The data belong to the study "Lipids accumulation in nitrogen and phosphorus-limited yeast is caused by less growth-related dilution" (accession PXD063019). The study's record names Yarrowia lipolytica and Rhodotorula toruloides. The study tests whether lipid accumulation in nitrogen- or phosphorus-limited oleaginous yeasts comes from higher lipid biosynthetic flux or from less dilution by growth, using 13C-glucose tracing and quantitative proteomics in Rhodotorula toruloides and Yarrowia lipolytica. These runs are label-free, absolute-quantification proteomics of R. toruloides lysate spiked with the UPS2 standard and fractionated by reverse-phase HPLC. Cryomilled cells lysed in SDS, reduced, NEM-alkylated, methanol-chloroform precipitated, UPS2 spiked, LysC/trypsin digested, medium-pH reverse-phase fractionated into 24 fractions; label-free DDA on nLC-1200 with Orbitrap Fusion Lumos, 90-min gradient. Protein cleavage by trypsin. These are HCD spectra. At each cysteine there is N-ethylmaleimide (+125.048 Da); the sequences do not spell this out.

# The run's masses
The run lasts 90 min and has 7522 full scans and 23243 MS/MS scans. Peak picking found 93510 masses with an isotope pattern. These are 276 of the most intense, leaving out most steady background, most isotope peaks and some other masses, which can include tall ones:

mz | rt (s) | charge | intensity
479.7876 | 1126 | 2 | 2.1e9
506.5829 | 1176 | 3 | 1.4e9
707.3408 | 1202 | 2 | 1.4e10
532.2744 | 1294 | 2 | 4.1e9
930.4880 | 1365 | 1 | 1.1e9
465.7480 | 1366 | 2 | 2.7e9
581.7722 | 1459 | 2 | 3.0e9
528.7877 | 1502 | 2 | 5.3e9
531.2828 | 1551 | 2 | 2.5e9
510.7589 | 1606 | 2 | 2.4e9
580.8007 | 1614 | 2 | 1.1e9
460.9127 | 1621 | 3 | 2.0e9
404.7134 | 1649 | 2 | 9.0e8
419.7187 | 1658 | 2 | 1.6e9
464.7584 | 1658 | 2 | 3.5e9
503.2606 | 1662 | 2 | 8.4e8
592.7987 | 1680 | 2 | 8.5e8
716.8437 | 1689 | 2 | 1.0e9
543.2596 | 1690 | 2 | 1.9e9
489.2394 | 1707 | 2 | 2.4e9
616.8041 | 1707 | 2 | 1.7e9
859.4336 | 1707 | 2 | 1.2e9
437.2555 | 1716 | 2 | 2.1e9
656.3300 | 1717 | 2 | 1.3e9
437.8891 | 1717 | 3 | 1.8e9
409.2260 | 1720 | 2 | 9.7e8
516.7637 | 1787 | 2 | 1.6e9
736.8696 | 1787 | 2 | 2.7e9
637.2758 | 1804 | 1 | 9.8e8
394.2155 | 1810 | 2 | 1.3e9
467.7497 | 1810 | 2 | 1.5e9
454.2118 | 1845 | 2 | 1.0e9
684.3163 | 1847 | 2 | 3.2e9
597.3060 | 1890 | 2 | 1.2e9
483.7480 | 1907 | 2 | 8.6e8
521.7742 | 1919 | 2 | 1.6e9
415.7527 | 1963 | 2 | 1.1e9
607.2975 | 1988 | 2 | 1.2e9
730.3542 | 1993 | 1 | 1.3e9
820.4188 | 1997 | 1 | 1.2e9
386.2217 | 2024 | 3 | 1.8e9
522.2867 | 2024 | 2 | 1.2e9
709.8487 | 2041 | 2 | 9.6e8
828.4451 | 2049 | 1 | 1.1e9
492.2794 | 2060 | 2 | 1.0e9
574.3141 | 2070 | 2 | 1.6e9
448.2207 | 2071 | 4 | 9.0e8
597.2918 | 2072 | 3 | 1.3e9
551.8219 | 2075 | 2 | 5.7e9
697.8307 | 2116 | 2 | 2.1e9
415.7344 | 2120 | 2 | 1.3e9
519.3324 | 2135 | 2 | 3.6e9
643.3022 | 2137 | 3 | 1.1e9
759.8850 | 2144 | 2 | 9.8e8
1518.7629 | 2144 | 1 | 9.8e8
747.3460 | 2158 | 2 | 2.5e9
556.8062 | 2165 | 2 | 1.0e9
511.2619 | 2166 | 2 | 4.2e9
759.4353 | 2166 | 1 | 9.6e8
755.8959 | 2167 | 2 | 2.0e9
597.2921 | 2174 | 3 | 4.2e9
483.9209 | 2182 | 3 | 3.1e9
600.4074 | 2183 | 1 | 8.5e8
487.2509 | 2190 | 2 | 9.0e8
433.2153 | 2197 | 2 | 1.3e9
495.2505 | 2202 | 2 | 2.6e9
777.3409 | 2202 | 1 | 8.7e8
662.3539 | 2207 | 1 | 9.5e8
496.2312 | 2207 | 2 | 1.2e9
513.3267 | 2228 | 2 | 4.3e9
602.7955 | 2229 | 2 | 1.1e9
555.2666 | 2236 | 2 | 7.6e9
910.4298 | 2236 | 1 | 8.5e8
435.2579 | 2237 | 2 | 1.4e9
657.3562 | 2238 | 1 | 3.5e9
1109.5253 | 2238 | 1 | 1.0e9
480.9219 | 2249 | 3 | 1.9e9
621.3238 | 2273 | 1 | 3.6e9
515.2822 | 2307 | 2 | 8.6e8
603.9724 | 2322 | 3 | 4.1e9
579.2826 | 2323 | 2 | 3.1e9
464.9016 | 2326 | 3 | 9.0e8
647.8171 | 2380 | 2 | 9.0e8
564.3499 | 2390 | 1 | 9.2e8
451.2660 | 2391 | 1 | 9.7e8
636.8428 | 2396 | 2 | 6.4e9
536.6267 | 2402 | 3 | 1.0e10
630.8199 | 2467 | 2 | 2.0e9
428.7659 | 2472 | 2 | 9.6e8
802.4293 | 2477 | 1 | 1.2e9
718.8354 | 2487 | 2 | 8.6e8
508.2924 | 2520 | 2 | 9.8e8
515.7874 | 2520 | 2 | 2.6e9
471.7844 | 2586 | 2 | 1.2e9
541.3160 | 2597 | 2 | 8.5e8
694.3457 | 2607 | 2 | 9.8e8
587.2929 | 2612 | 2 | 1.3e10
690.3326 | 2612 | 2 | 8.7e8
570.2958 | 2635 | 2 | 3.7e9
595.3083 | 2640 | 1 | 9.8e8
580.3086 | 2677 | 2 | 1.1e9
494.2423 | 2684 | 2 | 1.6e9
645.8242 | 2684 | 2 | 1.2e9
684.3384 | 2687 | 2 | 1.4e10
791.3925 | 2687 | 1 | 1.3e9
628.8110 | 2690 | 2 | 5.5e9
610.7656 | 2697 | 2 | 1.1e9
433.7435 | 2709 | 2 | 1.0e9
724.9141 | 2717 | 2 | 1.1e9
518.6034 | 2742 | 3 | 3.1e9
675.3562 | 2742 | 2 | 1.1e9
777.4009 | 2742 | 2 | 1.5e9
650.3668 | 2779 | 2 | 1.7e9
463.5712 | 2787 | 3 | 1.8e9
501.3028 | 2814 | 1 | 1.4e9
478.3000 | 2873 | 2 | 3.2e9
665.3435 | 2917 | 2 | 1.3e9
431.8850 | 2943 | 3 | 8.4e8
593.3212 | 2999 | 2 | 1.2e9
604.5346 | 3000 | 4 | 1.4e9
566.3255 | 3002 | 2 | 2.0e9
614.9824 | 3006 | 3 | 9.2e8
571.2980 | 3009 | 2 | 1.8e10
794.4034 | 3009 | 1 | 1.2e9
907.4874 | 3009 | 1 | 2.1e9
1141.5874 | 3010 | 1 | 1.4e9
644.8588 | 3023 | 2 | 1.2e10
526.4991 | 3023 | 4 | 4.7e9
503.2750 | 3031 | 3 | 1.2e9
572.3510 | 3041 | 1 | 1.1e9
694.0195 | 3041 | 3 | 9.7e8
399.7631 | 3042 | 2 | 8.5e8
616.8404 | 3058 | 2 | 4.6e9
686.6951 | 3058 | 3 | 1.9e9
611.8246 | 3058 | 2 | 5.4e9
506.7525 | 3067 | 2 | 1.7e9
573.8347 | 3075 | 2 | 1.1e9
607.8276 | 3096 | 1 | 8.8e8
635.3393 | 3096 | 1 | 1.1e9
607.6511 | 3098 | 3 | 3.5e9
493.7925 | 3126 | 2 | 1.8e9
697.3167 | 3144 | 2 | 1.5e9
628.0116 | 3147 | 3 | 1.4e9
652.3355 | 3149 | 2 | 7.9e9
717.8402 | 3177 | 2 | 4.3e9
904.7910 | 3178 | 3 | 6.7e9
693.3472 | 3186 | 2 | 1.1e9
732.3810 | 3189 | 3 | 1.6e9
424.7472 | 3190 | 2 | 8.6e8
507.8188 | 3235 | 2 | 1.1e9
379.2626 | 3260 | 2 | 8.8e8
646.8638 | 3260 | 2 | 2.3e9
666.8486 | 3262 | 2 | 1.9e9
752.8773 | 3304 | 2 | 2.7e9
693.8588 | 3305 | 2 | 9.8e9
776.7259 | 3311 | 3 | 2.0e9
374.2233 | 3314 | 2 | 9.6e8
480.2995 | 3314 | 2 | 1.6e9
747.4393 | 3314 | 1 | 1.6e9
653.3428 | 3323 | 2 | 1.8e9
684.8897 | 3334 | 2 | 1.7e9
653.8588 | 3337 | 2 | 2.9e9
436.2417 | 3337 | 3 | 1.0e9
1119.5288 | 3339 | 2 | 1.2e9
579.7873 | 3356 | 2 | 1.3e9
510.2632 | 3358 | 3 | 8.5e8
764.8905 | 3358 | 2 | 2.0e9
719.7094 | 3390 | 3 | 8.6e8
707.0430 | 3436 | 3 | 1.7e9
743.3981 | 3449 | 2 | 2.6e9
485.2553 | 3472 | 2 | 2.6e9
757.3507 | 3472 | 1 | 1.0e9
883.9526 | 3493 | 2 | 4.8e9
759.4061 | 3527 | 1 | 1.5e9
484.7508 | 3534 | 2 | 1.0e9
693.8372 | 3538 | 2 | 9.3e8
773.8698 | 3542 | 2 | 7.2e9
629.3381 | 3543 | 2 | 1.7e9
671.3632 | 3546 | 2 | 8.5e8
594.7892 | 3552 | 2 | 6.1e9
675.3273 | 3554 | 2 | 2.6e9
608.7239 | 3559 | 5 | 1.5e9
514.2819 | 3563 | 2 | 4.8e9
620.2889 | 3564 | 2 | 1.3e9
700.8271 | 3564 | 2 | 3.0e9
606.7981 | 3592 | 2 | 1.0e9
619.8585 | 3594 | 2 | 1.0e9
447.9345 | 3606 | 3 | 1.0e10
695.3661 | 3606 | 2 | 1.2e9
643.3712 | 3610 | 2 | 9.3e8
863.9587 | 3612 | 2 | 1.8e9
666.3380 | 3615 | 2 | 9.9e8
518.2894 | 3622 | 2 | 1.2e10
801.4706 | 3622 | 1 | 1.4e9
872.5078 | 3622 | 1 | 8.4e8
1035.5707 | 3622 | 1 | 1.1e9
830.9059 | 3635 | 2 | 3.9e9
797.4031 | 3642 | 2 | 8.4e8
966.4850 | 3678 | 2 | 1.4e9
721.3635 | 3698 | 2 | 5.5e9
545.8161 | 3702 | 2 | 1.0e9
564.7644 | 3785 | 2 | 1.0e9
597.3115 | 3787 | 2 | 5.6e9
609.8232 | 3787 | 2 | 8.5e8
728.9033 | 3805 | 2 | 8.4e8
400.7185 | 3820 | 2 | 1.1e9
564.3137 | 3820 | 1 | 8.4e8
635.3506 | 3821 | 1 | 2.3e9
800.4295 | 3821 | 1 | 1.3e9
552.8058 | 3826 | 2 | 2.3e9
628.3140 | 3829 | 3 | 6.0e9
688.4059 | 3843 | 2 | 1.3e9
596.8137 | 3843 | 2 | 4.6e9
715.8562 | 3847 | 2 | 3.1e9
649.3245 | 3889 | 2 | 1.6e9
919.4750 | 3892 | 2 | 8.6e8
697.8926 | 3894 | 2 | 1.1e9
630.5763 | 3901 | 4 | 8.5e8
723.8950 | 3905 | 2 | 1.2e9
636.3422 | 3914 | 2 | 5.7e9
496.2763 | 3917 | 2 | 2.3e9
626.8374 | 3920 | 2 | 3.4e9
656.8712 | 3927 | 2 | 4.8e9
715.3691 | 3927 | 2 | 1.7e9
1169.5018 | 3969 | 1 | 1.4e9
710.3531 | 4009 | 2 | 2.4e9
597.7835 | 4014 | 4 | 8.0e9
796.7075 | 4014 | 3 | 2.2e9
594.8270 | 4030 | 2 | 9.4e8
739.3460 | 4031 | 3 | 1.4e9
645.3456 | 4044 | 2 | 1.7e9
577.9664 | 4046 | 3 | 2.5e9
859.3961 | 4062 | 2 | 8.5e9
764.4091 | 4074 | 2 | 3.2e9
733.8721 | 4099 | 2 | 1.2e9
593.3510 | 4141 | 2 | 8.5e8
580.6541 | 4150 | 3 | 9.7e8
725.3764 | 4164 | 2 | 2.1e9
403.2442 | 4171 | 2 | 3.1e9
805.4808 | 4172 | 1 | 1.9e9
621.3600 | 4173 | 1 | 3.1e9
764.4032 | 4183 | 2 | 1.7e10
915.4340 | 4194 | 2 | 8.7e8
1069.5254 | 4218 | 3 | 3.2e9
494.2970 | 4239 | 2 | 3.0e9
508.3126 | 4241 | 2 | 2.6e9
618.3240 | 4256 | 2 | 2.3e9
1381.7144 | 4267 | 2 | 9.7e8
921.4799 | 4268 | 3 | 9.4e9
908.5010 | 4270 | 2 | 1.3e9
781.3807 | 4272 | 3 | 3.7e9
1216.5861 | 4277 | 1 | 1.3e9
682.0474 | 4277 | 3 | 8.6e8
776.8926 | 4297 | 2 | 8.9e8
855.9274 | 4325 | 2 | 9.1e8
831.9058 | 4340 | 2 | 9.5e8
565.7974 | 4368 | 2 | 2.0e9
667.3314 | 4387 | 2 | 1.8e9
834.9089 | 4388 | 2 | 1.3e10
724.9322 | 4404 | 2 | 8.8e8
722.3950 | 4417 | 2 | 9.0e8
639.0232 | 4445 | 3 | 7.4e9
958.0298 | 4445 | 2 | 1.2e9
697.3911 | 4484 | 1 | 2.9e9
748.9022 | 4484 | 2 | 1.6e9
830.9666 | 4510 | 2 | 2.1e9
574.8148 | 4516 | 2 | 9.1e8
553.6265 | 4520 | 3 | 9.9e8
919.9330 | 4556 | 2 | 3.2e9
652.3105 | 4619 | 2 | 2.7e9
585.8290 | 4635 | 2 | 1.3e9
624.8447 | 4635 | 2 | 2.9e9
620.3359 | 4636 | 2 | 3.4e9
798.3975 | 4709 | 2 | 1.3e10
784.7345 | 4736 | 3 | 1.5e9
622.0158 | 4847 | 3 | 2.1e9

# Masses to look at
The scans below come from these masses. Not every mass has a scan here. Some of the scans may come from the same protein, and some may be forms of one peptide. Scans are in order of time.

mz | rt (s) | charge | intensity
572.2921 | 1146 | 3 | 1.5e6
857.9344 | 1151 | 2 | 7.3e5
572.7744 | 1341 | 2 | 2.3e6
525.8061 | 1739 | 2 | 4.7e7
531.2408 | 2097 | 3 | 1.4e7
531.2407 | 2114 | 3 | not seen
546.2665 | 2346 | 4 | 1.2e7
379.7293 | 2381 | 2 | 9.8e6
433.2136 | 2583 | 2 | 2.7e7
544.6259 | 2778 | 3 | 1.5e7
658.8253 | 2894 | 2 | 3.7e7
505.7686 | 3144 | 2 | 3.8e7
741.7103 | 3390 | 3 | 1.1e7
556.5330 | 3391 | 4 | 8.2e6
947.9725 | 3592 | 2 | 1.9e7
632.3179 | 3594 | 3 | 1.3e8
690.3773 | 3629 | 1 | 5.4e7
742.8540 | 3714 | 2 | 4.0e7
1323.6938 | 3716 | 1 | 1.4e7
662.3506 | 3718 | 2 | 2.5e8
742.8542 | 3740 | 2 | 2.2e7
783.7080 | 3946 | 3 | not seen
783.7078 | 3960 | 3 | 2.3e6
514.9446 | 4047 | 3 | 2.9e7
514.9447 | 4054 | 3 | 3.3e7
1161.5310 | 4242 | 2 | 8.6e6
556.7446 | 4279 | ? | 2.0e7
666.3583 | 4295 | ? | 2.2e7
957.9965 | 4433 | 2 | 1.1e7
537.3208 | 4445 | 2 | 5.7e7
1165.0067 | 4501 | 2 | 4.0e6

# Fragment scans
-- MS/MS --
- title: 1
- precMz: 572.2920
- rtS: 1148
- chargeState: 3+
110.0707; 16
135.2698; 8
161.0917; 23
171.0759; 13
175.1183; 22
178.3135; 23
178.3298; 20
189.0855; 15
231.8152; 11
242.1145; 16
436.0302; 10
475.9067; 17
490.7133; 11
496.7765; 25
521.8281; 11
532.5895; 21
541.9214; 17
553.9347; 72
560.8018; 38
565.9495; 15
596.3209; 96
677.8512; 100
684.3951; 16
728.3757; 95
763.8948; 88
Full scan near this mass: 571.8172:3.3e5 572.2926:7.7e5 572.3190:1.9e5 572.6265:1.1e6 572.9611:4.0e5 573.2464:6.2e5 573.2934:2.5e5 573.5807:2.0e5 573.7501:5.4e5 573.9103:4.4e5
What each peak is:
161.0917 a2
171.0759 b2-H2O
175.1183 y1
189.0855 b2
242.1145 b3-H2O
496.7765 y10^2
560.8018 y11^2
596.3209 y12^2
677.8512 y13^2
728.3757 y14^2
763.8948 y15^2
Ranking:
  TSATYAQAGNGRPPPAR - strong, 90%

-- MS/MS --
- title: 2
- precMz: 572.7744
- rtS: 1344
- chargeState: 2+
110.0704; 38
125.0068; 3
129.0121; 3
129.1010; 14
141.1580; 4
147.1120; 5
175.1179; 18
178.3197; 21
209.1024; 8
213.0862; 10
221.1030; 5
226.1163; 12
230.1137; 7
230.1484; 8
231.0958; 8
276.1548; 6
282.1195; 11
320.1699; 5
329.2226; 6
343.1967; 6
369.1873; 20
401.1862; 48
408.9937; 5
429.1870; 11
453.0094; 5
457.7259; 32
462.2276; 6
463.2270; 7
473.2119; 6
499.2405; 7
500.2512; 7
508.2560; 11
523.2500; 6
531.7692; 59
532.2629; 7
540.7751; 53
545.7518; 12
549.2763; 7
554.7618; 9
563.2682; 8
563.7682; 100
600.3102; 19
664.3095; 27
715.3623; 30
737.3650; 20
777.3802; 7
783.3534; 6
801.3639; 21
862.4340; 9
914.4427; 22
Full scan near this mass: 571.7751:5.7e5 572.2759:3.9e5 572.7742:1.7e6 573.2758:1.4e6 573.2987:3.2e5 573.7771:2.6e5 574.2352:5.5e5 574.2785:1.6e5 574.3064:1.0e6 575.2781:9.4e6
What each peak is:
110.0704 imm H
175.1179 y1
213.0862 b2-H2O
231.0958 b2
369.1873 y6-CH4SO^2
401.1862 y6^2
457.7259 y7^2
463.2270 b4-H2O
499.2405 y8-H2O^2
508.2560 y8^2
532.2629 y4-NH3
540.7751 precursor-CH4SO^2
549.2763 y4
563.7682 precursor-H2O^2
600.3102 y5-CH4SO
664.3095 y5
737.3650 y6-CH4SO
783.3534 y6-H2O
801.3639 y6
914.4427 y7
Ranking:
  ETIHDM[+15.9949]LNR - strong, 95%

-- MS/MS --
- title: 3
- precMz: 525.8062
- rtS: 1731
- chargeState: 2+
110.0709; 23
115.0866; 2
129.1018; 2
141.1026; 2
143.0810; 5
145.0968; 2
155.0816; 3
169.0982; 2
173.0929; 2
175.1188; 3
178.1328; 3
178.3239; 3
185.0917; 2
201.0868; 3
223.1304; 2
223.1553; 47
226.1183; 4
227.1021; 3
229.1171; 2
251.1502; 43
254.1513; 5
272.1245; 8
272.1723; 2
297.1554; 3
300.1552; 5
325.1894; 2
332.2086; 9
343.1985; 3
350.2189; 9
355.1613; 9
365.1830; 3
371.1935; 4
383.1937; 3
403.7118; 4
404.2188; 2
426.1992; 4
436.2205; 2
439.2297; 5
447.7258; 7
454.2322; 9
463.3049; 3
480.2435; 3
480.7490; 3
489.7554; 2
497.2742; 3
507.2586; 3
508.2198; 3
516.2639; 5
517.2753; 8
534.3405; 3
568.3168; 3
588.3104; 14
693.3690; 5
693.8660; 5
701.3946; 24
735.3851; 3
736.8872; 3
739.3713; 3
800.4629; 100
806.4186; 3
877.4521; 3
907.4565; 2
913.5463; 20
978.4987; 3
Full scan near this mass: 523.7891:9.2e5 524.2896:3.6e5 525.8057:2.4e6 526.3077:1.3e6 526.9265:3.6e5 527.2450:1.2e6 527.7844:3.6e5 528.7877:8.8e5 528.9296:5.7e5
What each peak is:
110.0709 imm H
175.1188 y1
185.0917 int. SP
223.1553 a2
251.1502 b2
272.1723 y2
332.2086 b3-H2O
343.1985 int. LASA
350.2189 b3
463.3049 b4
517.2753 y5
534.3405 b5
588.3104 y6
701.3946 y7
800.4629 y8
913.5463 y9
Ranking:
  HIVLASASPR - very strong, 99%

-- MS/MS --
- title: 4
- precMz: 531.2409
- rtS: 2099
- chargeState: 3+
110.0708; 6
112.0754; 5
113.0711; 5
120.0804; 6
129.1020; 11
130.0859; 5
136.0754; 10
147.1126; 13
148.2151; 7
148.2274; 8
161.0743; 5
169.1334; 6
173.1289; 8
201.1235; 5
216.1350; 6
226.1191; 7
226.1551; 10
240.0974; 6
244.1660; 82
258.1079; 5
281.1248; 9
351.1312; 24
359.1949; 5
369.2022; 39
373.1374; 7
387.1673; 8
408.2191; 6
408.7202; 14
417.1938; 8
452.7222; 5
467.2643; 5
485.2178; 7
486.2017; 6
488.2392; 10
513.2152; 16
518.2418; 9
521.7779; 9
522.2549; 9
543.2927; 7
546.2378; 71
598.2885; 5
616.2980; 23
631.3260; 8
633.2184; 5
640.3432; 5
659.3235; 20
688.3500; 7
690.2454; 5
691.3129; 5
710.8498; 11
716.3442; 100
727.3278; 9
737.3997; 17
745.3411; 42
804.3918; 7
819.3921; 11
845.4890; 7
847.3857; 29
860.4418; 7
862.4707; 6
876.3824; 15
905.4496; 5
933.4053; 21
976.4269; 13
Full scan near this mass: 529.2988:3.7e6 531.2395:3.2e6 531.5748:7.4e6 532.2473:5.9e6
What each peak is:
129.1020 y1-H2O
130.0859 y1-NH3
147.1126 y1
226.1551 y2-H2O
240.0974 int. EQ-H2O
244.1660 y2
258.1079 int. EQ
359.1949 y3
373.1374 int. QED
417.1938 b3
488.2392 y4
518.2418 a4
546.2378 b4
598.2885 y5-H2O
616.2980 y5
631.3260 a5
659.3235 b5
688.3500 a6
716.3442 b6
727.3278 y6-H2O
745.3411 y6
819.3921 a7
847.3857 b7
876.3824 y7
933.4053 y8
976.4269 b8
Ranking:
  REMELGMEQEDPK - very strong, 99%

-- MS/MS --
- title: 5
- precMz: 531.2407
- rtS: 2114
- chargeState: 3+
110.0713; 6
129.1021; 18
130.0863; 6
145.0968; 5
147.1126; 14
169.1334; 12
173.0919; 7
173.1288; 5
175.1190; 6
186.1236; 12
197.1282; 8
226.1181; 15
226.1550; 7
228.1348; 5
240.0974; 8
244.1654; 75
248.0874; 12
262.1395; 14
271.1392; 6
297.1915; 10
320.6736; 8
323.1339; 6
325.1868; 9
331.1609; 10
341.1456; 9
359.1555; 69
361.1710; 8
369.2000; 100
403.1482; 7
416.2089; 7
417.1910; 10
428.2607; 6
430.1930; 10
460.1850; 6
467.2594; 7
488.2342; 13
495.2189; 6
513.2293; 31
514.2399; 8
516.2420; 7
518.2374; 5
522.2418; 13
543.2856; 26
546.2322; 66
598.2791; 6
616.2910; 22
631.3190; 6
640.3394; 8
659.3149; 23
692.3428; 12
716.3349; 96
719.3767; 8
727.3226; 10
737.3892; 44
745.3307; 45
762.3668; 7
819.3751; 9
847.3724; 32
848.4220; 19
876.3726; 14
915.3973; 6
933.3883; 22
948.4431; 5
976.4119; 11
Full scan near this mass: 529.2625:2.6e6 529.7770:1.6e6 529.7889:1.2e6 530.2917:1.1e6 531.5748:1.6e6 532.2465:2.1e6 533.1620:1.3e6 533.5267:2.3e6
The same precursor as scan 4 and at about the same time. Shared peaks include scan 4's b8, y1, y2, y4, y5, y6, y7 and y8.
What each peak is:
129.1021 y1-H2O
130.0863 y1-NH3
147.1126 y1
226.1550 y2-H2O
244.1654 y2
417.1910 b3
488.2342 y4
518.2374 a4
546.2322 b4
598.2791 y5-H2O
616.2910 y5
631.3190 a5
659.3149 b5
716.3349 b6
727.3226 y6-H2O
745.3307 y6
847.3724 b7
876.3726 y7
915.3973 y8-H2O
933.3883 y8
976.4119 b8
Ranking:
  REMELGMEQEDPK - very strong, 99%

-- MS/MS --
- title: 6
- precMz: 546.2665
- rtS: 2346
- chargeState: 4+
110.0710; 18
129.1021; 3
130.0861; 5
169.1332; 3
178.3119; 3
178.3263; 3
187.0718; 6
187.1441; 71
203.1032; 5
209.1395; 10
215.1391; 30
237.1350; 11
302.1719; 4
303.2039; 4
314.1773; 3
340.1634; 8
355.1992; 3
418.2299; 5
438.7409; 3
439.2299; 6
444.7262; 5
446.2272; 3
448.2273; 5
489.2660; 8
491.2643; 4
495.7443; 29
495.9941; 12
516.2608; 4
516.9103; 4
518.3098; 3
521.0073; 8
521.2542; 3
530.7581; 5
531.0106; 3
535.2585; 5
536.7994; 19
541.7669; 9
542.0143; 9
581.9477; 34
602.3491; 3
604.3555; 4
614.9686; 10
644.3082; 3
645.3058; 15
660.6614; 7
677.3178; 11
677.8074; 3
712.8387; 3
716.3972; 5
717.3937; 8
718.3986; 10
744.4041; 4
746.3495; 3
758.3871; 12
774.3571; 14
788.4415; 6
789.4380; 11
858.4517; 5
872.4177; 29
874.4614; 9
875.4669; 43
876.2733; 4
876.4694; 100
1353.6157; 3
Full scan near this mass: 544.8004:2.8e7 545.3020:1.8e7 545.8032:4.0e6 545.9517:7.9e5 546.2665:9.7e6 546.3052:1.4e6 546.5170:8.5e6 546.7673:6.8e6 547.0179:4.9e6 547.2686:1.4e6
What each peak is:
110.0710 imm H
203.1032 b2
340.1634 b3
439.2299 b4
448.2273 y6^2
495.7443 y16^4
495.9941 y16^4 13C
516.2608 y3
521.0073 y17^4
521.2542 y17^4 13C
541.7669 precursor-H2O^4
542.0143 precursor-NH3^4
581.9477 y14^3
614.9686 y15^3
644.3082 b12^2
645.3058 y4
660.6614 y16^3
677.3178 y10^2
712.8387 b13^2
758.3871 y5
774.3571 y12^2
872.4177 y14^2
1353.6157 y10
Ranking:
  TTHVPVGHDQSQHLELCR - very strong, 99%

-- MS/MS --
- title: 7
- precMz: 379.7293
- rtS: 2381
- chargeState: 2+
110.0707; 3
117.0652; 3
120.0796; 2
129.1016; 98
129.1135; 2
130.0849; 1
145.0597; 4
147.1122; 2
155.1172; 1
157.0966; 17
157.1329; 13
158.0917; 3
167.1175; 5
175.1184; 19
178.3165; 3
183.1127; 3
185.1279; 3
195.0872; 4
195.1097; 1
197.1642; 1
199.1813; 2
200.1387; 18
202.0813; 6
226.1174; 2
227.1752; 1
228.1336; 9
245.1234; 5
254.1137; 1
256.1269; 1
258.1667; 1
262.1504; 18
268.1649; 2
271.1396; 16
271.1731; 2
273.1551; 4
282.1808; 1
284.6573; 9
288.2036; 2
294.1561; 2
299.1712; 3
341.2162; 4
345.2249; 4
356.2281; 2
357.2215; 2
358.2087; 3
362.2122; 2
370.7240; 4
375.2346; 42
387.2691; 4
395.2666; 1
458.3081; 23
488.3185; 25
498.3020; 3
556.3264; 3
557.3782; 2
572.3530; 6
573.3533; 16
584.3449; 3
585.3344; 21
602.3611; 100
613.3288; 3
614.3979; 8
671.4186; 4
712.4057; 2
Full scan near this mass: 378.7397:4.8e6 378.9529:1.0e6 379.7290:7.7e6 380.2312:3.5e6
What each peak is:
129.1016 a2
129.1135 imm R
157.0966 b2
158.0917 y1-NH3
175.1184 y1
199.1813 int. LL-CO
200.1387 int. NL-CO
227.1752 int. LL
228.1336 int. NL
245.1234 y2-NH3
254.1137 b3-NH3
262.1504 y2
271.1396 b3
341.2162 int. NLL
357.2215 y3-H2O
358.2087 y3-NH3
370.7240 precursor-H2O^2
375.2346 y3
488.3185 y4
584.3449 b6
585.3344 y5-NH3
602.3611 y5
Ranking:
  GVNLLSR - moderate, 75%
  anything else - very weak, 25%

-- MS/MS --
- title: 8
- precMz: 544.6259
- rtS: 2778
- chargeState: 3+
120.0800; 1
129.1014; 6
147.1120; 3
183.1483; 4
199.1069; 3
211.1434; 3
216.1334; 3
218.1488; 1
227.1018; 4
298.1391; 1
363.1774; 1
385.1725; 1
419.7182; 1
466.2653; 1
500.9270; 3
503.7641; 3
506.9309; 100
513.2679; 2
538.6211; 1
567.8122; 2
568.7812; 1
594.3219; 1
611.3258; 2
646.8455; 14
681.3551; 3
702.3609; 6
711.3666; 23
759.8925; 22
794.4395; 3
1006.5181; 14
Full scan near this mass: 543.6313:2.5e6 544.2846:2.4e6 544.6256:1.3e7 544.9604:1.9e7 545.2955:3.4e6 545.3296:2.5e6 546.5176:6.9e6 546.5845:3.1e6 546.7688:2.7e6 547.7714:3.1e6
What each peak is:
120.0800 imm F
129.1014 y1-H2O
147.1120 y1
183.1483 a2
199.1069 int. PE-CO
211.1434 b2
216.1334 int. SK
218.1488 y2
227.1018 int. PE
298.1391 int. PEA
385.1725 int. PEAS
419.7182 b8^2
466.2653 y4
503.7641 y9^2
506.9309 y14^3
513.2679 int. PEASK
538.6211 precursor-H2O^3
567.8122 y10^2
594.3219 y5
611.3258 y11^2
646.8455 y12^2
681.3551 y6
702.3609 y13-H2O^2
711.3666 y13^2
759.8925 y14^2
794.4395 y7
1006.5181 y9
Ranking:
  LPEASKPDLSQTFAK - very strong, 99%

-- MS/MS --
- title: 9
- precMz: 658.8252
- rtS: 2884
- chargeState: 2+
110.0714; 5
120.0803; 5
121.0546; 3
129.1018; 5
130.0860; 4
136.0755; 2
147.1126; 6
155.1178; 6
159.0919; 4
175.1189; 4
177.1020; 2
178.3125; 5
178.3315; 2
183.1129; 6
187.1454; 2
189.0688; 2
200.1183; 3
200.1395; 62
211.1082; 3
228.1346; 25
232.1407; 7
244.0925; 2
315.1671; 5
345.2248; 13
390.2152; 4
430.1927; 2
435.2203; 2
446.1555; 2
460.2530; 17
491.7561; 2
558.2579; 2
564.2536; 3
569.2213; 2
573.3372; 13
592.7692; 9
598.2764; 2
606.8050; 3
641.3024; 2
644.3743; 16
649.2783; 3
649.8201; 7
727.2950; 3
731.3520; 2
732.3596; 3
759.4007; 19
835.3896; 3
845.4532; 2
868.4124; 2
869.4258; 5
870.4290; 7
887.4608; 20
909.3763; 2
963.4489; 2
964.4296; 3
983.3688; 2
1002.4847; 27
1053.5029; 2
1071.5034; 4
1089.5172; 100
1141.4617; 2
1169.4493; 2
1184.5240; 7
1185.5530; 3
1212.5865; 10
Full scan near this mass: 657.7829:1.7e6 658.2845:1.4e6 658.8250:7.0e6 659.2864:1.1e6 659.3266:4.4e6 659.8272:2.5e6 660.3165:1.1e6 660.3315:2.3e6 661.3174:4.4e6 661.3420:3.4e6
What each peak is:
175.1189 y1
200.1395 a2
211.1082 b2-NH3
228.1346 b2
232.1407 y2
244.0925 int. DQ
315.1671 b3
345.2248 y3
430.1927 b4
446.1555 int. SDQD
460.2530 y4
558.2579 b5
573.3372 y5
644.3743 y6
649.8201 precursor-H2O^2
727.2950 b7-NH3
759.4007 y7
870.4290 y8-NH3
887.4608 y8
1002.4847 y9
1071.5034 y10-H2O
1089.5172 y10
Ranking:
  NLSDQDAIDLGR - very strong, 99%

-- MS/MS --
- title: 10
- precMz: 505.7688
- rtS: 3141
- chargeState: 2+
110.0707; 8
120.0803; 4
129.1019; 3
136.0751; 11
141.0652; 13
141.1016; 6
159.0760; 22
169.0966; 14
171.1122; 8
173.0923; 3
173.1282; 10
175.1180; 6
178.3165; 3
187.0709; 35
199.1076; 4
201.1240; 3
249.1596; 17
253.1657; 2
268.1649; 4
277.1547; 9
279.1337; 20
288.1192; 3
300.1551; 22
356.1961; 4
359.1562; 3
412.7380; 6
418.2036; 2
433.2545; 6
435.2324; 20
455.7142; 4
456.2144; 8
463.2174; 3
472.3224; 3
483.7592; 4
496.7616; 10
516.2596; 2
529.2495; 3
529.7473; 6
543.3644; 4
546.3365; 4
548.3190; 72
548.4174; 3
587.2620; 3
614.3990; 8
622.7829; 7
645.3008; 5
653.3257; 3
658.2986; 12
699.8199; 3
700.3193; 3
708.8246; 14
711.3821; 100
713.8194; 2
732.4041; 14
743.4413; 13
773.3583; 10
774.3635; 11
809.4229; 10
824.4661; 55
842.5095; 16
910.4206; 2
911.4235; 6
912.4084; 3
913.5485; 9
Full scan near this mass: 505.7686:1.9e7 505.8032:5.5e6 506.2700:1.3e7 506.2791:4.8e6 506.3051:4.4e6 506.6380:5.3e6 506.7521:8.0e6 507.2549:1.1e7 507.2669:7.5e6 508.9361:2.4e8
What each peak is:
136.0751 imm Y
159.0760 a2
187.0709 b2
249.1596 int. LY-CO
277.1547 int. LY
279.1337 y2
300.1551 b3
356.1961 y5^2
412.7380 y6^2
418.2036 y3-NH3
433.2545 int. YLR
435.2324 y3
463.2174 b4
496.7616 precursor-H2O^2
546.3365 int. LYLR
548.3190 y4
711.3821 y5
732.4041 b6
824.4661 y6
Ranking:
  GELYLRPY - very strong, 98%

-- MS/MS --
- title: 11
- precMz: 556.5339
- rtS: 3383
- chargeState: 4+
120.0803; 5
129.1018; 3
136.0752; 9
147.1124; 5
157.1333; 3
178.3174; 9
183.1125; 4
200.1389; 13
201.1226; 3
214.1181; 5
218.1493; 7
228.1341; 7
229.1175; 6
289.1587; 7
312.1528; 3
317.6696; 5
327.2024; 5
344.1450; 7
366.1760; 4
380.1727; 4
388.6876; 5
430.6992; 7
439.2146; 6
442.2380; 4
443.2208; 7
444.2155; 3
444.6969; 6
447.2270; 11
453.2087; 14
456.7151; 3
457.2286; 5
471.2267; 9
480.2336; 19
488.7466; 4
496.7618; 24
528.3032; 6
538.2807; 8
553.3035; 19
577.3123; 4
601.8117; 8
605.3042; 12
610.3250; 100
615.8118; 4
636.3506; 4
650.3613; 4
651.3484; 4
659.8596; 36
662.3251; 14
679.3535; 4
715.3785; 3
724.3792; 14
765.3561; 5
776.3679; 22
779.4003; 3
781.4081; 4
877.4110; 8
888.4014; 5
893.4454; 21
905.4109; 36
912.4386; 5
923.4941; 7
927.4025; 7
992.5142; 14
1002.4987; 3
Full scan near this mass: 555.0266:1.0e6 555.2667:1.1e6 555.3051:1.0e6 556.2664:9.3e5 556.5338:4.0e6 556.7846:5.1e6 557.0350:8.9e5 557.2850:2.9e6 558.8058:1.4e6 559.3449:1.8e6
What each peak is:
120.0803 imm F
129.1018 y1-H2O
136.0752 imm Y
147.1124 y1
200.1389 y2-H2O
201.1226 y2-NH3
214.1181 int. VN
218.1493 y2
228.1341 int. NL
229.1175 int. EV
327.2024 int. VNL
380.1727 b7-NH3^2
388.6876 b7^2
442.2380 b4
444.6969 b8-NH3^2
447.2270 y7^2
453.2087 b8^2
496.7618 y8^2
553.3035 y9^2
577.3123 a5
601.8117 y10-NH3^2
605.3042 b5
610.3250 y10^2
650.3613 y5
651.3484 y11-NH3^2
659.8596 y11^2
662.3251 b6
715.3785 y12-H2O^2
724.3792 y12^2
776.3679 b7
779.4003 y6
781.4081 y13^2
877.4110 a8
893.4454 y7
905.4109 b8
992.5142 y8
Ranking:
  LRDGYGNEVNLVNEFREAK - very strong, 99%

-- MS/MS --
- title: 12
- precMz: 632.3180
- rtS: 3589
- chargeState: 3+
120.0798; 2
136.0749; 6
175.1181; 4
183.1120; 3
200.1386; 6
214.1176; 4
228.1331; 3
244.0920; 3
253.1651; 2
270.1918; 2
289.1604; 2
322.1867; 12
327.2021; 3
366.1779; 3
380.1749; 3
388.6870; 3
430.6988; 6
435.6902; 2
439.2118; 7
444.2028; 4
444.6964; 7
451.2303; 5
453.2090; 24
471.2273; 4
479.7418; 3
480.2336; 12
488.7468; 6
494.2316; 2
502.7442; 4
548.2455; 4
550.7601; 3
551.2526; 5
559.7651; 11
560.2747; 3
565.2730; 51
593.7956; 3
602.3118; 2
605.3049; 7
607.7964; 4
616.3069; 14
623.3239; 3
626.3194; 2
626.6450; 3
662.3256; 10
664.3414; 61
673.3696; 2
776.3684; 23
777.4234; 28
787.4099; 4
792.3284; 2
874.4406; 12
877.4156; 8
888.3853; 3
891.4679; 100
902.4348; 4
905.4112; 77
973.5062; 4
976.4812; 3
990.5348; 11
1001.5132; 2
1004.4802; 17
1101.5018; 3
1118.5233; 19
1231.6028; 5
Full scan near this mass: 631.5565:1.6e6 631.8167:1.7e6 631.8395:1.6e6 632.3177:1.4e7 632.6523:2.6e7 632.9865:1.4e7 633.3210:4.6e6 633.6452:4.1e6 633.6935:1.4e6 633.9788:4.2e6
Compared with scan 11, this peptide measures about 328.17 Da lighter. Recurring here: that scan's b5, b6, b7, b7^2, b8 and b8^2. Shifted by that mass: that scan's y5 to 322.1867 (y2 here), y6 to 451.2303 (y3 here), y7 to 565.2730 (y4 here), y8 to 664.3414 (y5 here).
What each peak is:
120.0798 imm F
136.0749 imm Y
175.1181 y1
200.1386 int. NL-CO
214.1176 int. VN
228.1331 int. NL
244.0920 int. NE
253.1651 b2-NH3
270.1918 b2
322.1867 y2
327.2021 int. VNL
380.1749 b7-NH3^2
388.6870 b7^2
444.2028 b8-H2O^2
444.6964 b8-NH3^2
451.2303 y3
453.2090 b8^2
494.2316 b9-NH3^2
502.7442 b9^2
548.2455 y4-NH3
550.7601 b10-H2O^2
551.2526 b10-NH3^2
559.7651 b10^2
565.2730 y4
605.3049 b5
607.7964 b11-NH3^2
616.3069 b11^2
626.3194 precursor-H2O^3
626.6450 precursor-NH3^3
662.3256 b6
664.3414 y5
776.3684 b7
777.4234 y6
874.4406 y7-NH3
877.4156 a8
888.3853 b8-NH3
891.4679 y7
905.4112 b8
973.5062 y8-NH3
976.4812 a9
990.5348 y8
1004.4802 b9
1101.5018 b10-NH3
1118.5233 b10
1231.6028 b11
Ranking:
  LRDGYGNEVNLVNEFR - very strong, 99%

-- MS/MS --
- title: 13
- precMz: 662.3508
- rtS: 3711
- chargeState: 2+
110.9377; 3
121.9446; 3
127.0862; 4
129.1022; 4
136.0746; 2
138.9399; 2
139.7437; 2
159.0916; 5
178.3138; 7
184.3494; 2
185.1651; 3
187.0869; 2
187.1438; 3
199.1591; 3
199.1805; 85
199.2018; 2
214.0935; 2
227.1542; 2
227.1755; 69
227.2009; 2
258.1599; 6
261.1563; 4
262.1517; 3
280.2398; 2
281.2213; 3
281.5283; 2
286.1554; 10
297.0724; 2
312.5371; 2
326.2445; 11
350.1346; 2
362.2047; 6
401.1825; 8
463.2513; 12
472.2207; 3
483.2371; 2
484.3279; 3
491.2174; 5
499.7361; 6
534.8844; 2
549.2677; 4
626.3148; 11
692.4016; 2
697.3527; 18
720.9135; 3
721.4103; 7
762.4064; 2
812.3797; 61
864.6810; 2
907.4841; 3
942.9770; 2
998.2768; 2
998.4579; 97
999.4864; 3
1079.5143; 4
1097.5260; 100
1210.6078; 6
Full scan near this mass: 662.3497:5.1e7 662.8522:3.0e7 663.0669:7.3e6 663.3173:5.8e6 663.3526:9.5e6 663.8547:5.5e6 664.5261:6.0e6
What each peak is:
129.1022 y1-H2O
136.0746 imm Y
159.0916 imm W
199.1805 a2
227.1755 b2
258.1599 int. VW-CO
261.1563 y2
286.1554 int. VW
326.2445 b3
350.1346 int. DAY
362.2047 y3
401.1825 int. VWD
463.2513 y4
472.2207 int. VWDA
491.2174 y8-NH3^2
499.7361 y8^2
549.2677 y9^2
626.3148 y5
697.3527 y6
812.3797 y7
998.4579 y8
1079.5143 y9-H2O
1097.5260 y9
1210.6078 y10
Ranking:
  LIVWDAYTTNK - very strong, 99%

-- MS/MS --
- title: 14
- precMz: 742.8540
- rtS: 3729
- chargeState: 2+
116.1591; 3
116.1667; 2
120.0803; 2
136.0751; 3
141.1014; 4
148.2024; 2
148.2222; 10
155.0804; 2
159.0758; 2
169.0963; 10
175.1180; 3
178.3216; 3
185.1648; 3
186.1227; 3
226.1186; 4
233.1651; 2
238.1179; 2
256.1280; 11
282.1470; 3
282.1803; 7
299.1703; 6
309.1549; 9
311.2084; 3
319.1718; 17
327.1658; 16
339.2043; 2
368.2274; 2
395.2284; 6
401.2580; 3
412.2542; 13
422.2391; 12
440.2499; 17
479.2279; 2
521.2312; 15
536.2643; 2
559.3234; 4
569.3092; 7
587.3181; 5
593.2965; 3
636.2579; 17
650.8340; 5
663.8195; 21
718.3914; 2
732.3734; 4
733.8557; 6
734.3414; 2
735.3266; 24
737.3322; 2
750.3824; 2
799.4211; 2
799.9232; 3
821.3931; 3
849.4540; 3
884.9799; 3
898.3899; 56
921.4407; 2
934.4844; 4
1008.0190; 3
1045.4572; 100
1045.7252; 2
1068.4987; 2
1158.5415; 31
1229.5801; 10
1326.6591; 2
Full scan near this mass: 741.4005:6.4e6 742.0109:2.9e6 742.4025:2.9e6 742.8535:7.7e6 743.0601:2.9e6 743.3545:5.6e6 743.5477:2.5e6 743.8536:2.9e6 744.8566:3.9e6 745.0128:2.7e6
What each peak is:
120.0803 imm F
136.0751 imm Y
141.1014 int. PA-CO
155.0804 int. GP
159.0758 b2
169.0963 int. PA
175.1180 y1
226.1186 int. GPA
238.1179 b3-H2O
256.1280 b3
282.1803 int. PAL
299.1703 a4
309.1549 b4-H2O
319.1718 y3
327.1658 b4
339.2043 int. GPAL
412.2542 a5
422.2391 b5-H2O
440.2499 b5
521.2312 y5
559.3234 a6
569.3092 b6-H2O
587.3181 b6
636.2579 y6
663.8195 y12^2
732.3734 b7-H2O
733.8557 precursor-H2O^2
734.3414 precursor-NH3^2
735.3266 y7
750.3824 b7
849.4540 b8
898.3899 y8
1045.4572 y9
1158.5415 y10
1229.5801 y11
Ranking:
  TGPALFYVDSDGSR - very strong, 99%

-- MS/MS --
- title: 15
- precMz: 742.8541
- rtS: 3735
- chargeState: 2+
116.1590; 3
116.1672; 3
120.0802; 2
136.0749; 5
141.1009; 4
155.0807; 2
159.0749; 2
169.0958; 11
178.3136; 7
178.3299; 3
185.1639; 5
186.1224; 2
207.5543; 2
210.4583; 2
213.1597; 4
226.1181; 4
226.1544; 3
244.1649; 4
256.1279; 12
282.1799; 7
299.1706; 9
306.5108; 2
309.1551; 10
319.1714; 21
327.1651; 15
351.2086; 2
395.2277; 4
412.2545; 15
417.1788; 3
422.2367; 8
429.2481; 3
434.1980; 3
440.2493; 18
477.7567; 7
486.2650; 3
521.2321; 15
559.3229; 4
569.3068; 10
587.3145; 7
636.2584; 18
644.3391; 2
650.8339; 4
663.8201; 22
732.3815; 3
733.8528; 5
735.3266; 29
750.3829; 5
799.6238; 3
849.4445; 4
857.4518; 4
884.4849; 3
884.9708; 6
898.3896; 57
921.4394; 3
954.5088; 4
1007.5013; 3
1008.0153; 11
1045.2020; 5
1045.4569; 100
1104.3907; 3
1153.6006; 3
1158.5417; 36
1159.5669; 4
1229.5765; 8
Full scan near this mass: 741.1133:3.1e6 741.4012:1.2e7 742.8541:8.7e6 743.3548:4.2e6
Same precursor as scan 14 and at about the same time. Shared peaks include that scan's y5, y6, y7, y8, y9, y10, y11 and y12^2.
What each peak is:
120.0802 imm F
136.0749 imm Y
141.1009 int. PA-CO
155.0807 int. GP
159.0749 b2
169.0958 int. PA
226.1181 int. GPA
256.1279 b3
282.1799 int. PAL
299.1706 a4
309.1551 b4-H2O
319.1714 y3
327.1651 b4
412.2545 a5
422.2367 b5-H2O
429.2481 int. PALF
434.1980 y4
440.2493 b5
521.2321 y5
559.3229 a6
569.3068 b6-H2O
587.3145 b6
636.2584 y6
663.8201 y12^2
733.8528 precursor-H2O^2
735.3266 y7
750.3829 b7
849.4445 b8
898.3896 y8
1045.4569 y9
1158.5417 y10
1229.5765 y11
Ranking:
  TGPALFYVDSDGSR - very strong, 99%

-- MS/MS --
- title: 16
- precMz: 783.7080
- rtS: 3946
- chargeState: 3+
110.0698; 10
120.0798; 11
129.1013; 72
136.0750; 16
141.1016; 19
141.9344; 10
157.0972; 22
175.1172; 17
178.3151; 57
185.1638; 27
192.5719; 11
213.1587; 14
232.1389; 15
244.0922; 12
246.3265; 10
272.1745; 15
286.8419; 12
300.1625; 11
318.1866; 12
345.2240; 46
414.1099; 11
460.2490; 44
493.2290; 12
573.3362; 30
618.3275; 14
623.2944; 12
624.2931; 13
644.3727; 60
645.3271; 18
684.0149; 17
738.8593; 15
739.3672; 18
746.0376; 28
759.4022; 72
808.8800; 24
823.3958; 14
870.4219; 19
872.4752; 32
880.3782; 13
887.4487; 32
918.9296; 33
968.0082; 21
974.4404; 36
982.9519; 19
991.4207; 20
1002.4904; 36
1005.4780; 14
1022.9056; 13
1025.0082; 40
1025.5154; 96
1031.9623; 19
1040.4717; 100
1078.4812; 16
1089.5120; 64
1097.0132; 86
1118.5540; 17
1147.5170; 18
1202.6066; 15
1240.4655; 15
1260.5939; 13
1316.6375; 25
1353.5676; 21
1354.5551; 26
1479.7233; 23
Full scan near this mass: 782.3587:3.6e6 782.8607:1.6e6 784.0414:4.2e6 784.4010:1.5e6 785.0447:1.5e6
Compared with scan 9, this peptide measures about 1032.47 Da heavier. The peaks in common include that scan's y3, y4, y5, y6, y7, y8, y9 and y10. Moved by the same mass: that scan's b2 to 1260.5939 (b11 here).
What each peak is:
110.0698 imm H
129.1013 a2
136.0750 imm Y
157.0972 b2
175.1172 y1
185.1638 int. VL-CO
213.1587 int. VL
232.1389 y2
244.0922 int. DQ
345.2240 y3
460.2490 y4
493.2290 y9-NH3^2
573.3362 y5
644.3727 y6
759.4022 y7
808.8800 y14^2
870.4219 b8
880.3782 b16-NH3^2
887.4487 y8
918.9296 y16^2
974.4404 y17-NH3^2
982.9519 y17^2
1002.4904 y9
1031.9623 y18-NH3^2
1040.4717 y18^2
1089.5120 y10
1097.0132 y19^2
1147.5170 b10
1202.6066 y11
1260.5939 b11
1316.6375 y12
1479.7233 y13
Ranking:
  GVLDQGYHYNLSDQDAIDLGR - very strong, 99%

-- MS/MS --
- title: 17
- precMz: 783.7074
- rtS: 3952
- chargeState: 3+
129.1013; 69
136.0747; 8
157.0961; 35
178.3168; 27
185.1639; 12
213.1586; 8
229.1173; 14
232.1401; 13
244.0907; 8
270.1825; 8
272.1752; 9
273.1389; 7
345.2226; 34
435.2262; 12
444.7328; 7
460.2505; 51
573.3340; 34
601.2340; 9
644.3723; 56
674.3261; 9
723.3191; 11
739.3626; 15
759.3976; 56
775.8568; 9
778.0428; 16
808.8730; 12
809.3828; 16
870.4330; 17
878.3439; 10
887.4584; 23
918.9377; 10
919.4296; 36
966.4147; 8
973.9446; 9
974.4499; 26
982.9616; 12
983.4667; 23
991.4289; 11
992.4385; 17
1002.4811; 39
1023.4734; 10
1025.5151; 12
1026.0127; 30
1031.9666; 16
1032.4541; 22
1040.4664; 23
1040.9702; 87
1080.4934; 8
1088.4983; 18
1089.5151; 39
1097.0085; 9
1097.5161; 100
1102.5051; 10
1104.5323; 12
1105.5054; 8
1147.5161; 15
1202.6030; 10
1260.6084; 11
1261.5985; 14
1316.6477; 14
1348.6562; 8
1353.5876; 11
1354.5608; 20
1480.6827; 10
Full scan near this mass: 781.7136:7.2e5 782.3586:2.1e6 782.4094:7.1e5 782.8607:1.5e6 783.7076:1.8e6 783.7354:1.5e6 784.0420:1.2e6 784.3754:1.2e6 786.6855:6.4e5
The same precursor as scan 16 and at about the same time. The peaks in common include that scan's y10, y11, y12, y14^2, y16^2, y17^2, y18^2 and y19^2.
What each peak is:
129.1013 a2
136.0747 imm Y
157.0961 b2
185.1639 int. VL-CO
213.1586 int. VL
229.1173 int. LD
232.1401 y2
244.0907 int. DQ
270.1825 b3
345.2226 y3
435.2262 y8-H2O^2
460.2505 y4
573.3340 y5
644.3723 y6
674.3261 b12^2
723.3191 b13-NH3^2
759.3976 y7
778.0428 precursor-NH3^3
808.8730 y14^2
870.4330 y8-NH3
887.4584 y8
918.9377 y16^2
973.9446 y17-H2O^2
974.4499 y17-NH3^2
982.9616 y17^2
983.4667 y17^2 13C
1002.4811 y9
1031.9666 y18-NH3^2
1040.4664 y18^2
1088.4983 y19-NH3^2
1089.5151 y10
1097.0085 y19^2
1147.5161 b10
1202.6030 y11
1260.6084 b11
1316.6477 y12
Ranking:
  GVLDQGYHYNLSDQDAIDLGR - very strong, 99%

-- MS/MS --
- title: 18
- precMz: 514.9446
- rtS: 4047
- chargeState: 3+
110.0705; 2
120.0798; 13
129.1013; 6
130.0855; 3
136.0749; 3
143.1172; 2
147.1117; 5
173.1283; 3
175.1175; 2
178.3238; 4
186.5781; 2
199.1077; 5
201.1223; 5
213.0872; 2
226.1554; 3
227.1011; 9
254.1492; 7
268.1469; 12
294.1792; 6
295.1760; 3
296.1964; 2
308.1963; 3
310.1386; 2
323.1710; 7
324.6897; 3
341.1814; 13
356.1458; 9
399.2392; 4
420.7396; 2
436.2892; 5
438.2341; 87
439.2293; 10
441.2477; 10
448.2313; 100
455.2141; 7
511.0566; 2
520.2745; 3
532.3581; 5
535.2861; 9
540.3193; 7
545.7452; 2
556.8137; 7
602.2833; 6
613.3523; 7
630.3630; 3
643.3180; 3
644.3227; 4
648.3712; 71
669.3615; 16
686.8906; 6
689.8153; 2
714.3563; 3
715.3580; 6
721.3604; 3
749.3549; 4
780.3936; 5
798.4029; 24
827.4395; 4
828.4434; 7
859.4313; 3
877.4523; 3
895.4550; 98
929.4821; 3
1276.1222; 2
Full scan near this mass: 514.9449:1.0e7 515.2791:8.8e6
What each peak is:
120.0798 imm F
129.1013 y1-H2O
130.0855 y1-NH3
147.1117 y1
199.1077 int. PE-CO
213.0872 int. PD
226.1554 b2
227.1011 int. PE
268.1469 b5^2
294.1792 y2
308.1963 int. PPL
310.1386 int. PDP
323.1710 b3-H2O
324.6897 b6^2
341.1814 b3
356.1458 int. PEE
438.2341 b4
439.2293 y7-H2O^2
441.2477 y3
448.2313 y7^2
455.2141 int. PEEV
520.2745 int. PDPPL
535.2861 b5
540.3193 y4
602.2833 int. PEEVF
630.3630 b6-H2O
648.3712 b6
669.3615 y5
749.3549 int. PEEVFF
780.3936 y6-H2O
798.4029 y6
877.4523 y7-H2O
895.4550 y7
Ranking:
  KPDPPLPEEVFFK - very strong, 99%

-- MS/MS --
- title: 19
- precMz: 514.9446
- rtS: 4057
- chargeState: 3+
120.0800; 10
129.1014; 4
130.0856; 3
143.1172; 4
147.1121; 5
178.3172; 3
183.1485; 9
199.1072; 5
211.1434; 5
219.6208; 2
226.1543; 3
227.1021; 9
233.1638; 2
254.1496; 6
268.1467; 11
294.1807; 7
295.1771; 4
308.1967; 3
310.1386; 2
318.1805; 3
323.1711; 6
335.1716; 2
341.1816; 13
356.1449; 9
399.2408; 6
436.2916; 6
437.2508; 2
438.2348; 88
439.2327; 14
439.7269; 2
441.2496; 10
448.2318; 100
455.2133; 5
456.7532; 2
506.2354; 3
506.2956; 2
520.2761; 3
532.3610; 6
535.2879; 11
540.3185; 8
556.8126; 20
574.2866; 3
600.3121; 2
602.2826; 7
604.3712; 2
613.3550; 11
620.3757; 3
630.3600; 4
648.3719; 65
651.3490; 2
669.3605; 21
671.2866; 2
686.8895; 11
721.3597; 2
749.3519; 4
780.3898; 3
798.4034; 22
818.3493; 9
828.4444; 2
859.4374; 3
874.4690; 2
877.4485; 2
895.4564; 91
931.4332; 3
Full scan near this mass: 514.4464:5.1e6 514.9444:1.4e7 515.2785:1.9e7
Same precursor as scan 18 and at about the same time. Recurring here: scan 18's y1, y2, y3, y4, y5, y6, y7 and y7^2.
What each peak is:
120.0800 imm F
129.1014 y1-H2O
130.0856 y1-NH3
147.1121 y1
183.1485 int. PL-CO
199.1072 int. PE-CO
211.1434 int. PL
219.6208 b4^2
226.1543 b2
227.1021 int. PE
268.1467 b5^2
294.1807 y2
308.1967 int. PPL
310.1386 int. PDP
323.1711 b3-H2O
341.1816 b3
356.1449 int. PEE
438.2348 b4
441.2496 y3
448.2318 y7^2
455.2133 int. PEEV
520.2761 int. PDPPL
535.2879 b5
540.3185 y4
602.2826 int. PEEVF
620.3757 a6
630.3600 b6-H2O
648.3719 b6
651.3490 y5-H2O
669.3605 y5
749.3519 int. PEEVFF
780.3898 y6-H2O
798.4034 y6
874.4690 b8
877.4485 y7-H2O
895.4564 y7
Ranking:
  KPDPPLPEEVFFK - very strong, 99%

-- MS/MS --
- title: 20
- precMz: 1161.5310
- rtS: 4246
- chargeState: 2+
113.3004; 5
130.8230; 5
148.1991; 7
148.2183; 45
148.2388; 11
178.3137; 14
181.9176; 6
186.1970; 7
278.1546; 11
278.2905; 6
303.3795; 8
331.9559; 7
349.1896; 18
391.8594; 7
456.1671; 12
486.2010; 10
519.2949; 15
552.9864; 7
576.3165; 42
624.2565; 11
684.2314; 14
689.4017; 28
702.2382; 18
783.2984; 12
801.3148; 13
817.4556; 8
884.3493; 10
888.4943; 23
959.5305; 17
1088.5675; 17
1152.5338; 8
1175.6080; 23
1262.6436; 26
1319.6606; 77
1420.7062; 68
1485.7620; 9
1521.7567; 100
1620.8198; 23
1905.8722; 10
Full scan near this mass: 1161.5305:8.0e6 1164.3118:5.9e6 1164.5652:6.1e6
What each peak is:
278.1546 y2
349.1896 y3
456.1671 b5-H2O
486.2010 int. TGCV
519.2949 y5
576.3165 y6
684.2314 b6-H2O
689.4017 y7
702.2382 b6
783.2984 b7-H2O
801.3148 b7
817.4556 y8
884.3493 b8-H2O
888.4943 y9
959.5305 y10
1088.5675 y11
1152.5338 precursor-H2O^2
1175.6080 y12
1262.6436 y13
1319.6606 y14
1420.7062 y15
1521.7567 y16
1620.8198 y17
Ranking:
  EDATGCVTTGSSEAAQLGGLAMK - very strong, 99%

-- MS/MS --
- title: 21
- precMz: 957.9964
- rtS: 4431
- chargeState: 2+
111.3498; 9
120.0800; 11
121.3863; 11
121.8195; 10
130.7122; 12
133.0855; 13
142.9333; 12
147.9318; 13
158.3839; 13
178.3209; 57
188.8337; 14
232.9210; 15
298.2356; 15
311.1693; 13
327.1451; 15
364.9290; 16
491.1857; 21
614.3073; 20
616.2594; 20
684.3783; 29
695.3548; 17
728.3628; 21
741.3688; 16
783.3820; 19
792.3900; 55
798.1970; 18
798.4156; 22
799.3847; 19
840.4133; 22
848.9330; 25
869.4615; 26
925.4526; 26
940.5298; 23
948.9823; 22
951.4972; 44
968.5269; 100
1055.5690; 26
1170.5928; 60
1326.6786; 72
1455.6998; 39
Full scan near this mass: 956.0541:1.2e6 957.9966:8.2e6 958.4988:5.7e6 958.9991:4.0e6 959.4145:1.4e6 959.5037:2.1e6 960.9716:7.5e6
What each peak is:
614.3073 b12^2
684.3783 b6
728.3628 b14^2
783.3820 b15-H2O^2
792.3900 b15^2
798.4156 b7
840.4133 b16-NH3^2
848.9330 b16^2
869.4615 b8
940.5298 a9
948.9823 precursor-H2O^2
951.4972 b9-NH3
968.5269 b9
1055.5690 b10
1170.5928 b11
1326.6786 b13
1455.6998 b14
Ranking:
  QRTNALNAVSDGVEQLSL - very strong, 99%

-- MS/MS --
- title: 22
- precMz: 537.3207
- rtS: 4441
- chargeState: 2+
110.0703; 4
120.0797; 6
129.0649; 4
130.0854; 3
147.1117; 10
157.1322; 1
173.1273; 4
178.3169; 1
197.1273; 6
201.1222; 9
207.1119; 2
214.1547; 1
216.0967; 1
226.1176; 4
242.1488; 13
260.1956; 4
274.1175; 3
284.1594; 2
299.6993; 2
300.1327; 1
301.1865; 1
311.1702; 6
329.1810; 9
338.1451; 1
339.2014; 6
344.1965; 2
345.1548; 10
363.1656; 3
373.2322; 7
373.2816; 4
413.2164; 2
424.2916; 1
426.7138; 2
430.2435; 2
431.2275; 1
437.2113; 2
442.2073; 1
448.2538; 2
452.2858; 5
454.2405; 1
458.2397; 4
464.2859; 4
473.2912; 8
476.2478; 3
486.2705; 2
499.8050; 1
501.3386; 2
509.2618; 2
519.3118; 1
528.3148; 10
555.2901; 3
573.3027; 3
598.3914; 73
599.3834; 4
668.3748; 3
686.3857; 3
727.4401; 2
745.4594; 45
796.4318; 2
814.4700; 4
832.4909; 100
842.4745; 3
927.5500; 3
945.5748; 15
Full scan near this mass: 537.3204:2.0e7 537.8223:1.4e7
What each peak is:
120.0797 imm F
129.0649 b2
130.0854 y1-NH3
147.1117 y1
173.1273 int. LS-CO
201.1222 int. LS
214.1547 a3
226.1176 int. PQ
242.1488 b3
260.1956 y2
299.6993 y5^2
301.1865 a4
311.1702 b4-H2O
329.1810 b4
339.2014 int. PQL
373.2322 y6^2
373.2816 y3
448.2538 a5
452.2858 int. PQLI
458.2397 b5-H2O
464.2859 y8-H2O^2
473.2912 y8^2
476.2478 b5
486.2705 int. FPQL
499.8050 y9-H2O^2
501.3386 y4
528.3148 precursor-H2O^2
555.2901 b6-H2O
573.3027 b6
598.3914 y5
745.4594 y6
796.4318 b8-H2O
832.4909 y7
945.5748 y8
Ranking:
  GALSFPQLIK - very strong, 99%

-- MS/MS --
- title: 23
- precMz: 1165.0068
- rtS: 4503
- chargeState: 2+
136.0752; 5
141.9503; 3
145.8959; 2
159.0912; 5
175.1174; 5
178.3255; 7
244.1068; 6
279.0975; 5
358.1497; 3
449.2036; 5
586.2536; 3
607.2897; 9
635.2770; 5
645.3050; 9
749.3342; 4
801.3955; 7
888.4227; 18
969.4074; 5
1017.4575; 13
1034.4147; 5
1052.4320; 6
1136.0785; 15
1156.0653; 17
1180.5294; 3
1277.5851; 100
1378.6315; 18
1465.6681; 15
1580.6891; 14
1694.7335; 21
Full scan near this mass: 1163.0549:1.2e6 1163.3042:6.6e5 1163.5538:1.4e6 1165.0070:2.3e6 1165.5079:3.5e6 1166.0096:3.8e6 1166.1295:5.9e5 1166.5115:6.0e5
What each peak is:
136.0752 imm Y
159.0912 imm W
175.1174 y1
244.1068 int. GW
279.0975 b2
358.1497 int. GWN
449.2036 b4
607.2897 a5
635.2770 b5
645.3050 y4
749.3342 b6
801.3955 y6
888.4227 y7
1017.4575 y8
1034.4147 b9-H2O
1052.4320 b9
1180.5294 y9
1277.5851 y10
1378.6315 y11
1465.6681 y12
1580.6891 y13
1694.7335 y14
Ranking:
  YDIGWNDSTPYESGVCLER - very strong, 99%

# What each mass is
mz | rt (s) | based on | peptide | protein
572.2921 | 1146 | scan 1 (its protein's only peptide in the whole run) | TSATYAQAGNGRPPPAR | Uncharacterized protein (A0A2T0AEP0) (rests on one peptide)
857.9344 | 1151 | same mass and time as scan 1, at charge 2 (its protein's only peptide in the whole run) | TSATYAQAGNGRPPPAR | Uncharacterized protein (A0A2T0AEP0) (rests on one peptide)
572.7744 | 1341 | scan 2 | ETIHDM[+15.9949]LNR | Glutamate decarboxylase (A0A2T0A260)
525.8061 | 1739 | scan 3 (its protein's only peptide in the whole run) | HIVLASASPR | BY PROTMAP: gi|472586939|gb|EMS24438.1| acetylserotonin o-methyltransferase-like protein [Rhodosporidium toruloides NP11] gi|647394881|emb|CDR36115.1| RHTO0S01e14532g1_1 [Rhodosporidium toruloides] (A0A0K3CB33) (rests on one peptide)
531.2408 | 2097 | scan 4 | REMELGMEQEDPK | DNA-directed RNA polymerase III subunit RPC3 (A0A0K3CD82)
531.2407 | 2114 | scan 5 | REMELGMEQEDPK | DNA-directed RNA polymerase III subunit RPC3 (A0A0K3CD82)
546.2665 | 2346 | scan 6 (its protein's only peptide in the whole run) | TTHVPVGHDQSQHLELCR | tryptophan--tRNA ligase (A0A0K3CI14) (rests on one peptide)
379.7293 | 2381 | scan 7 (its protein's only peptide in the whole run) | GVNLLSR (uncertain) | Chromatin modification-related protein (A0A511K6M7), if the peptide is right (rests on one peptide)
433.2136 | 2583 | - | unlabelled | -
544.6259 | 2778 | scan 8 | LPEASKPDLSQTFAK | DNA-directed RNA polymerase III subunit RPC3 (A0A0K3CD82)
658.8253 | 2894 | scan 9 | NLSDQDAIDLGR | Proteasome subunit beta (A0A2T0AJ44)
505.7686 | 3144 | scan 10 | GELYLRPY | Thioredoxin-like fold domain-containing protein (A0A0K3C6I0)
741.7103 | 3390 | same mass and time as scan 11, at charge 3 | LRDGYGNEVNLVNEFREAK | Thioredoxin-like fold domain-containing protein (A0A0K3C6I0)
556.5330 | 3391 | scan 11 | LRDGYGNEVNLVNEFREAK | Thioredoxin-like fold domain-containing protein (A0A0K3C6I0)
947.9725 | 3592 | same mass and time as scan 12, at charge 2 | LRDGYGNEVNLVNEFR | Thioredoxin-like fold domain-containing protein (A0A0K3C6I0)
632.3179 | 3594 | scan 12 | LRDGYGNEVNLVNEFR | Thioredoxin-like fold domain-containing protein (A0A0K3C6I0)
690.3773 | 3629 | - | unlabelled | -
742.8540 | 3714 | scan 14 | TGPALFYVDSDGSR | Proteasome subunit beta (A0A2T0AJ44)
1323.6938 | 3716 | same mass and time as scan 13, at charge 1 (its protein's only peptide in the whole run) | LIVWDAYTTNK | Heterotrimeric G-protein beta subunit (G-beta, Gpb) (A0A2T0AB34) (rests on one peptide)
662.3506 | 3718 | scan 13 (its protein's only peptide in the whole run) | LIVWDAYTTNK | Heterotrimeric G-protein beta subunit (G-beta, Gpb) (A0A2T0AB34) (rests on one peptide)
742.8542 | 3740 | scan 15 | TGPALFYVDSDGSR | Proteasome subunit beta (A0A2T0AJ44)
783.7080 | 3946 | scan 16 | GVLDQGYHYNLSDQDAIDLGR | Proteasome subunit beta (A0A2T0AJ44)
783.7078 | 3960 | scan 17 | GVLDQGYHYNLSDQDAIDLGR | Proteasome subunit beta (A0A2T0AJ44)
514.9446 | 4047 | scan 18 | KPDPPLPEEVFFK | DNA-directed RNA polymerase III subunit RPC3 (A0A0K3CD82)
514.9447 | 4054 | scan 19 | KPDPPLPEEVFFK | DNA-directed RNA polymerase III subunit RPC3 (A0A0K3CD82)
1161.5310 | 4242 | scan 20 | EDATGCVTTGSSEAAQLGGLAMK | Glutamate decarboxylase (A0A2T0A260)
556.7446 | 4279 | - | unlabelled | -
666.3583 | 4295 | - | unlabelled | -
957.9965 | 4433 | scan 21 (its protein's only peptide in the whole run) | QRTNALNAVSDGVEQLSL | Protein kinase-like domain-containing protein (A0A2T0A203) (rests on one peptide)
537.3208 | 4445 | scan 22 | GALSFPQLIK | DNA-directed RNA polymerase III subunit RPC3 (A0A0K3CD82)
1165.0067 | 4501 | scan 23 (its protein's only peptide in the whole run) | YDIGWNDSTPYESGVCLER | BY PROTMAP: gi|472584891|gb|EMS22466.1| Immunoglobulin E-set domain protein [Rhodosporidium toruloides NP11] gi|647400974|emb|CDR46876.1| RHTO0S13e02828g1_1 [Rhodosporidium toruloides] (A0A0K3CR71) (rests on one peptide)

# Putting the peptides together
- Scans 2 and 20: 2 peptides of Glutamate decarboxylase (AAT19DRAFT_9435, A0A2T0A260). These scans cover residues 28-36 and 146-168 of its 561 residues.
- Scans 4, 5, 8, 18, 19 and 22: 4 peptides of DNA-directed RNA polymerase III subunit RPC3 (FGENESH: predicted gene_4.142, A0A0K3CD82). These scans cover residues 41-50, 146-158, 290-302 and 367-381 of its 616 residues.
- Scans 9, 14, 15, 16 and 17: 3 peptides of Proteasome subunit beta (AAT19DRAFT_9115, A0A2T0AJ44). These scans cover residues 188-201 and 218-238 of its 306 residues.
- Scans 10, 11 and 12: 3 peptides of Thioredoxin-like fold domain-containing protein (FGENESH: predicted gene_1.324, A0A0K3C6I0). These scans cover residues 81-99 and 204-211 of its 319 residues.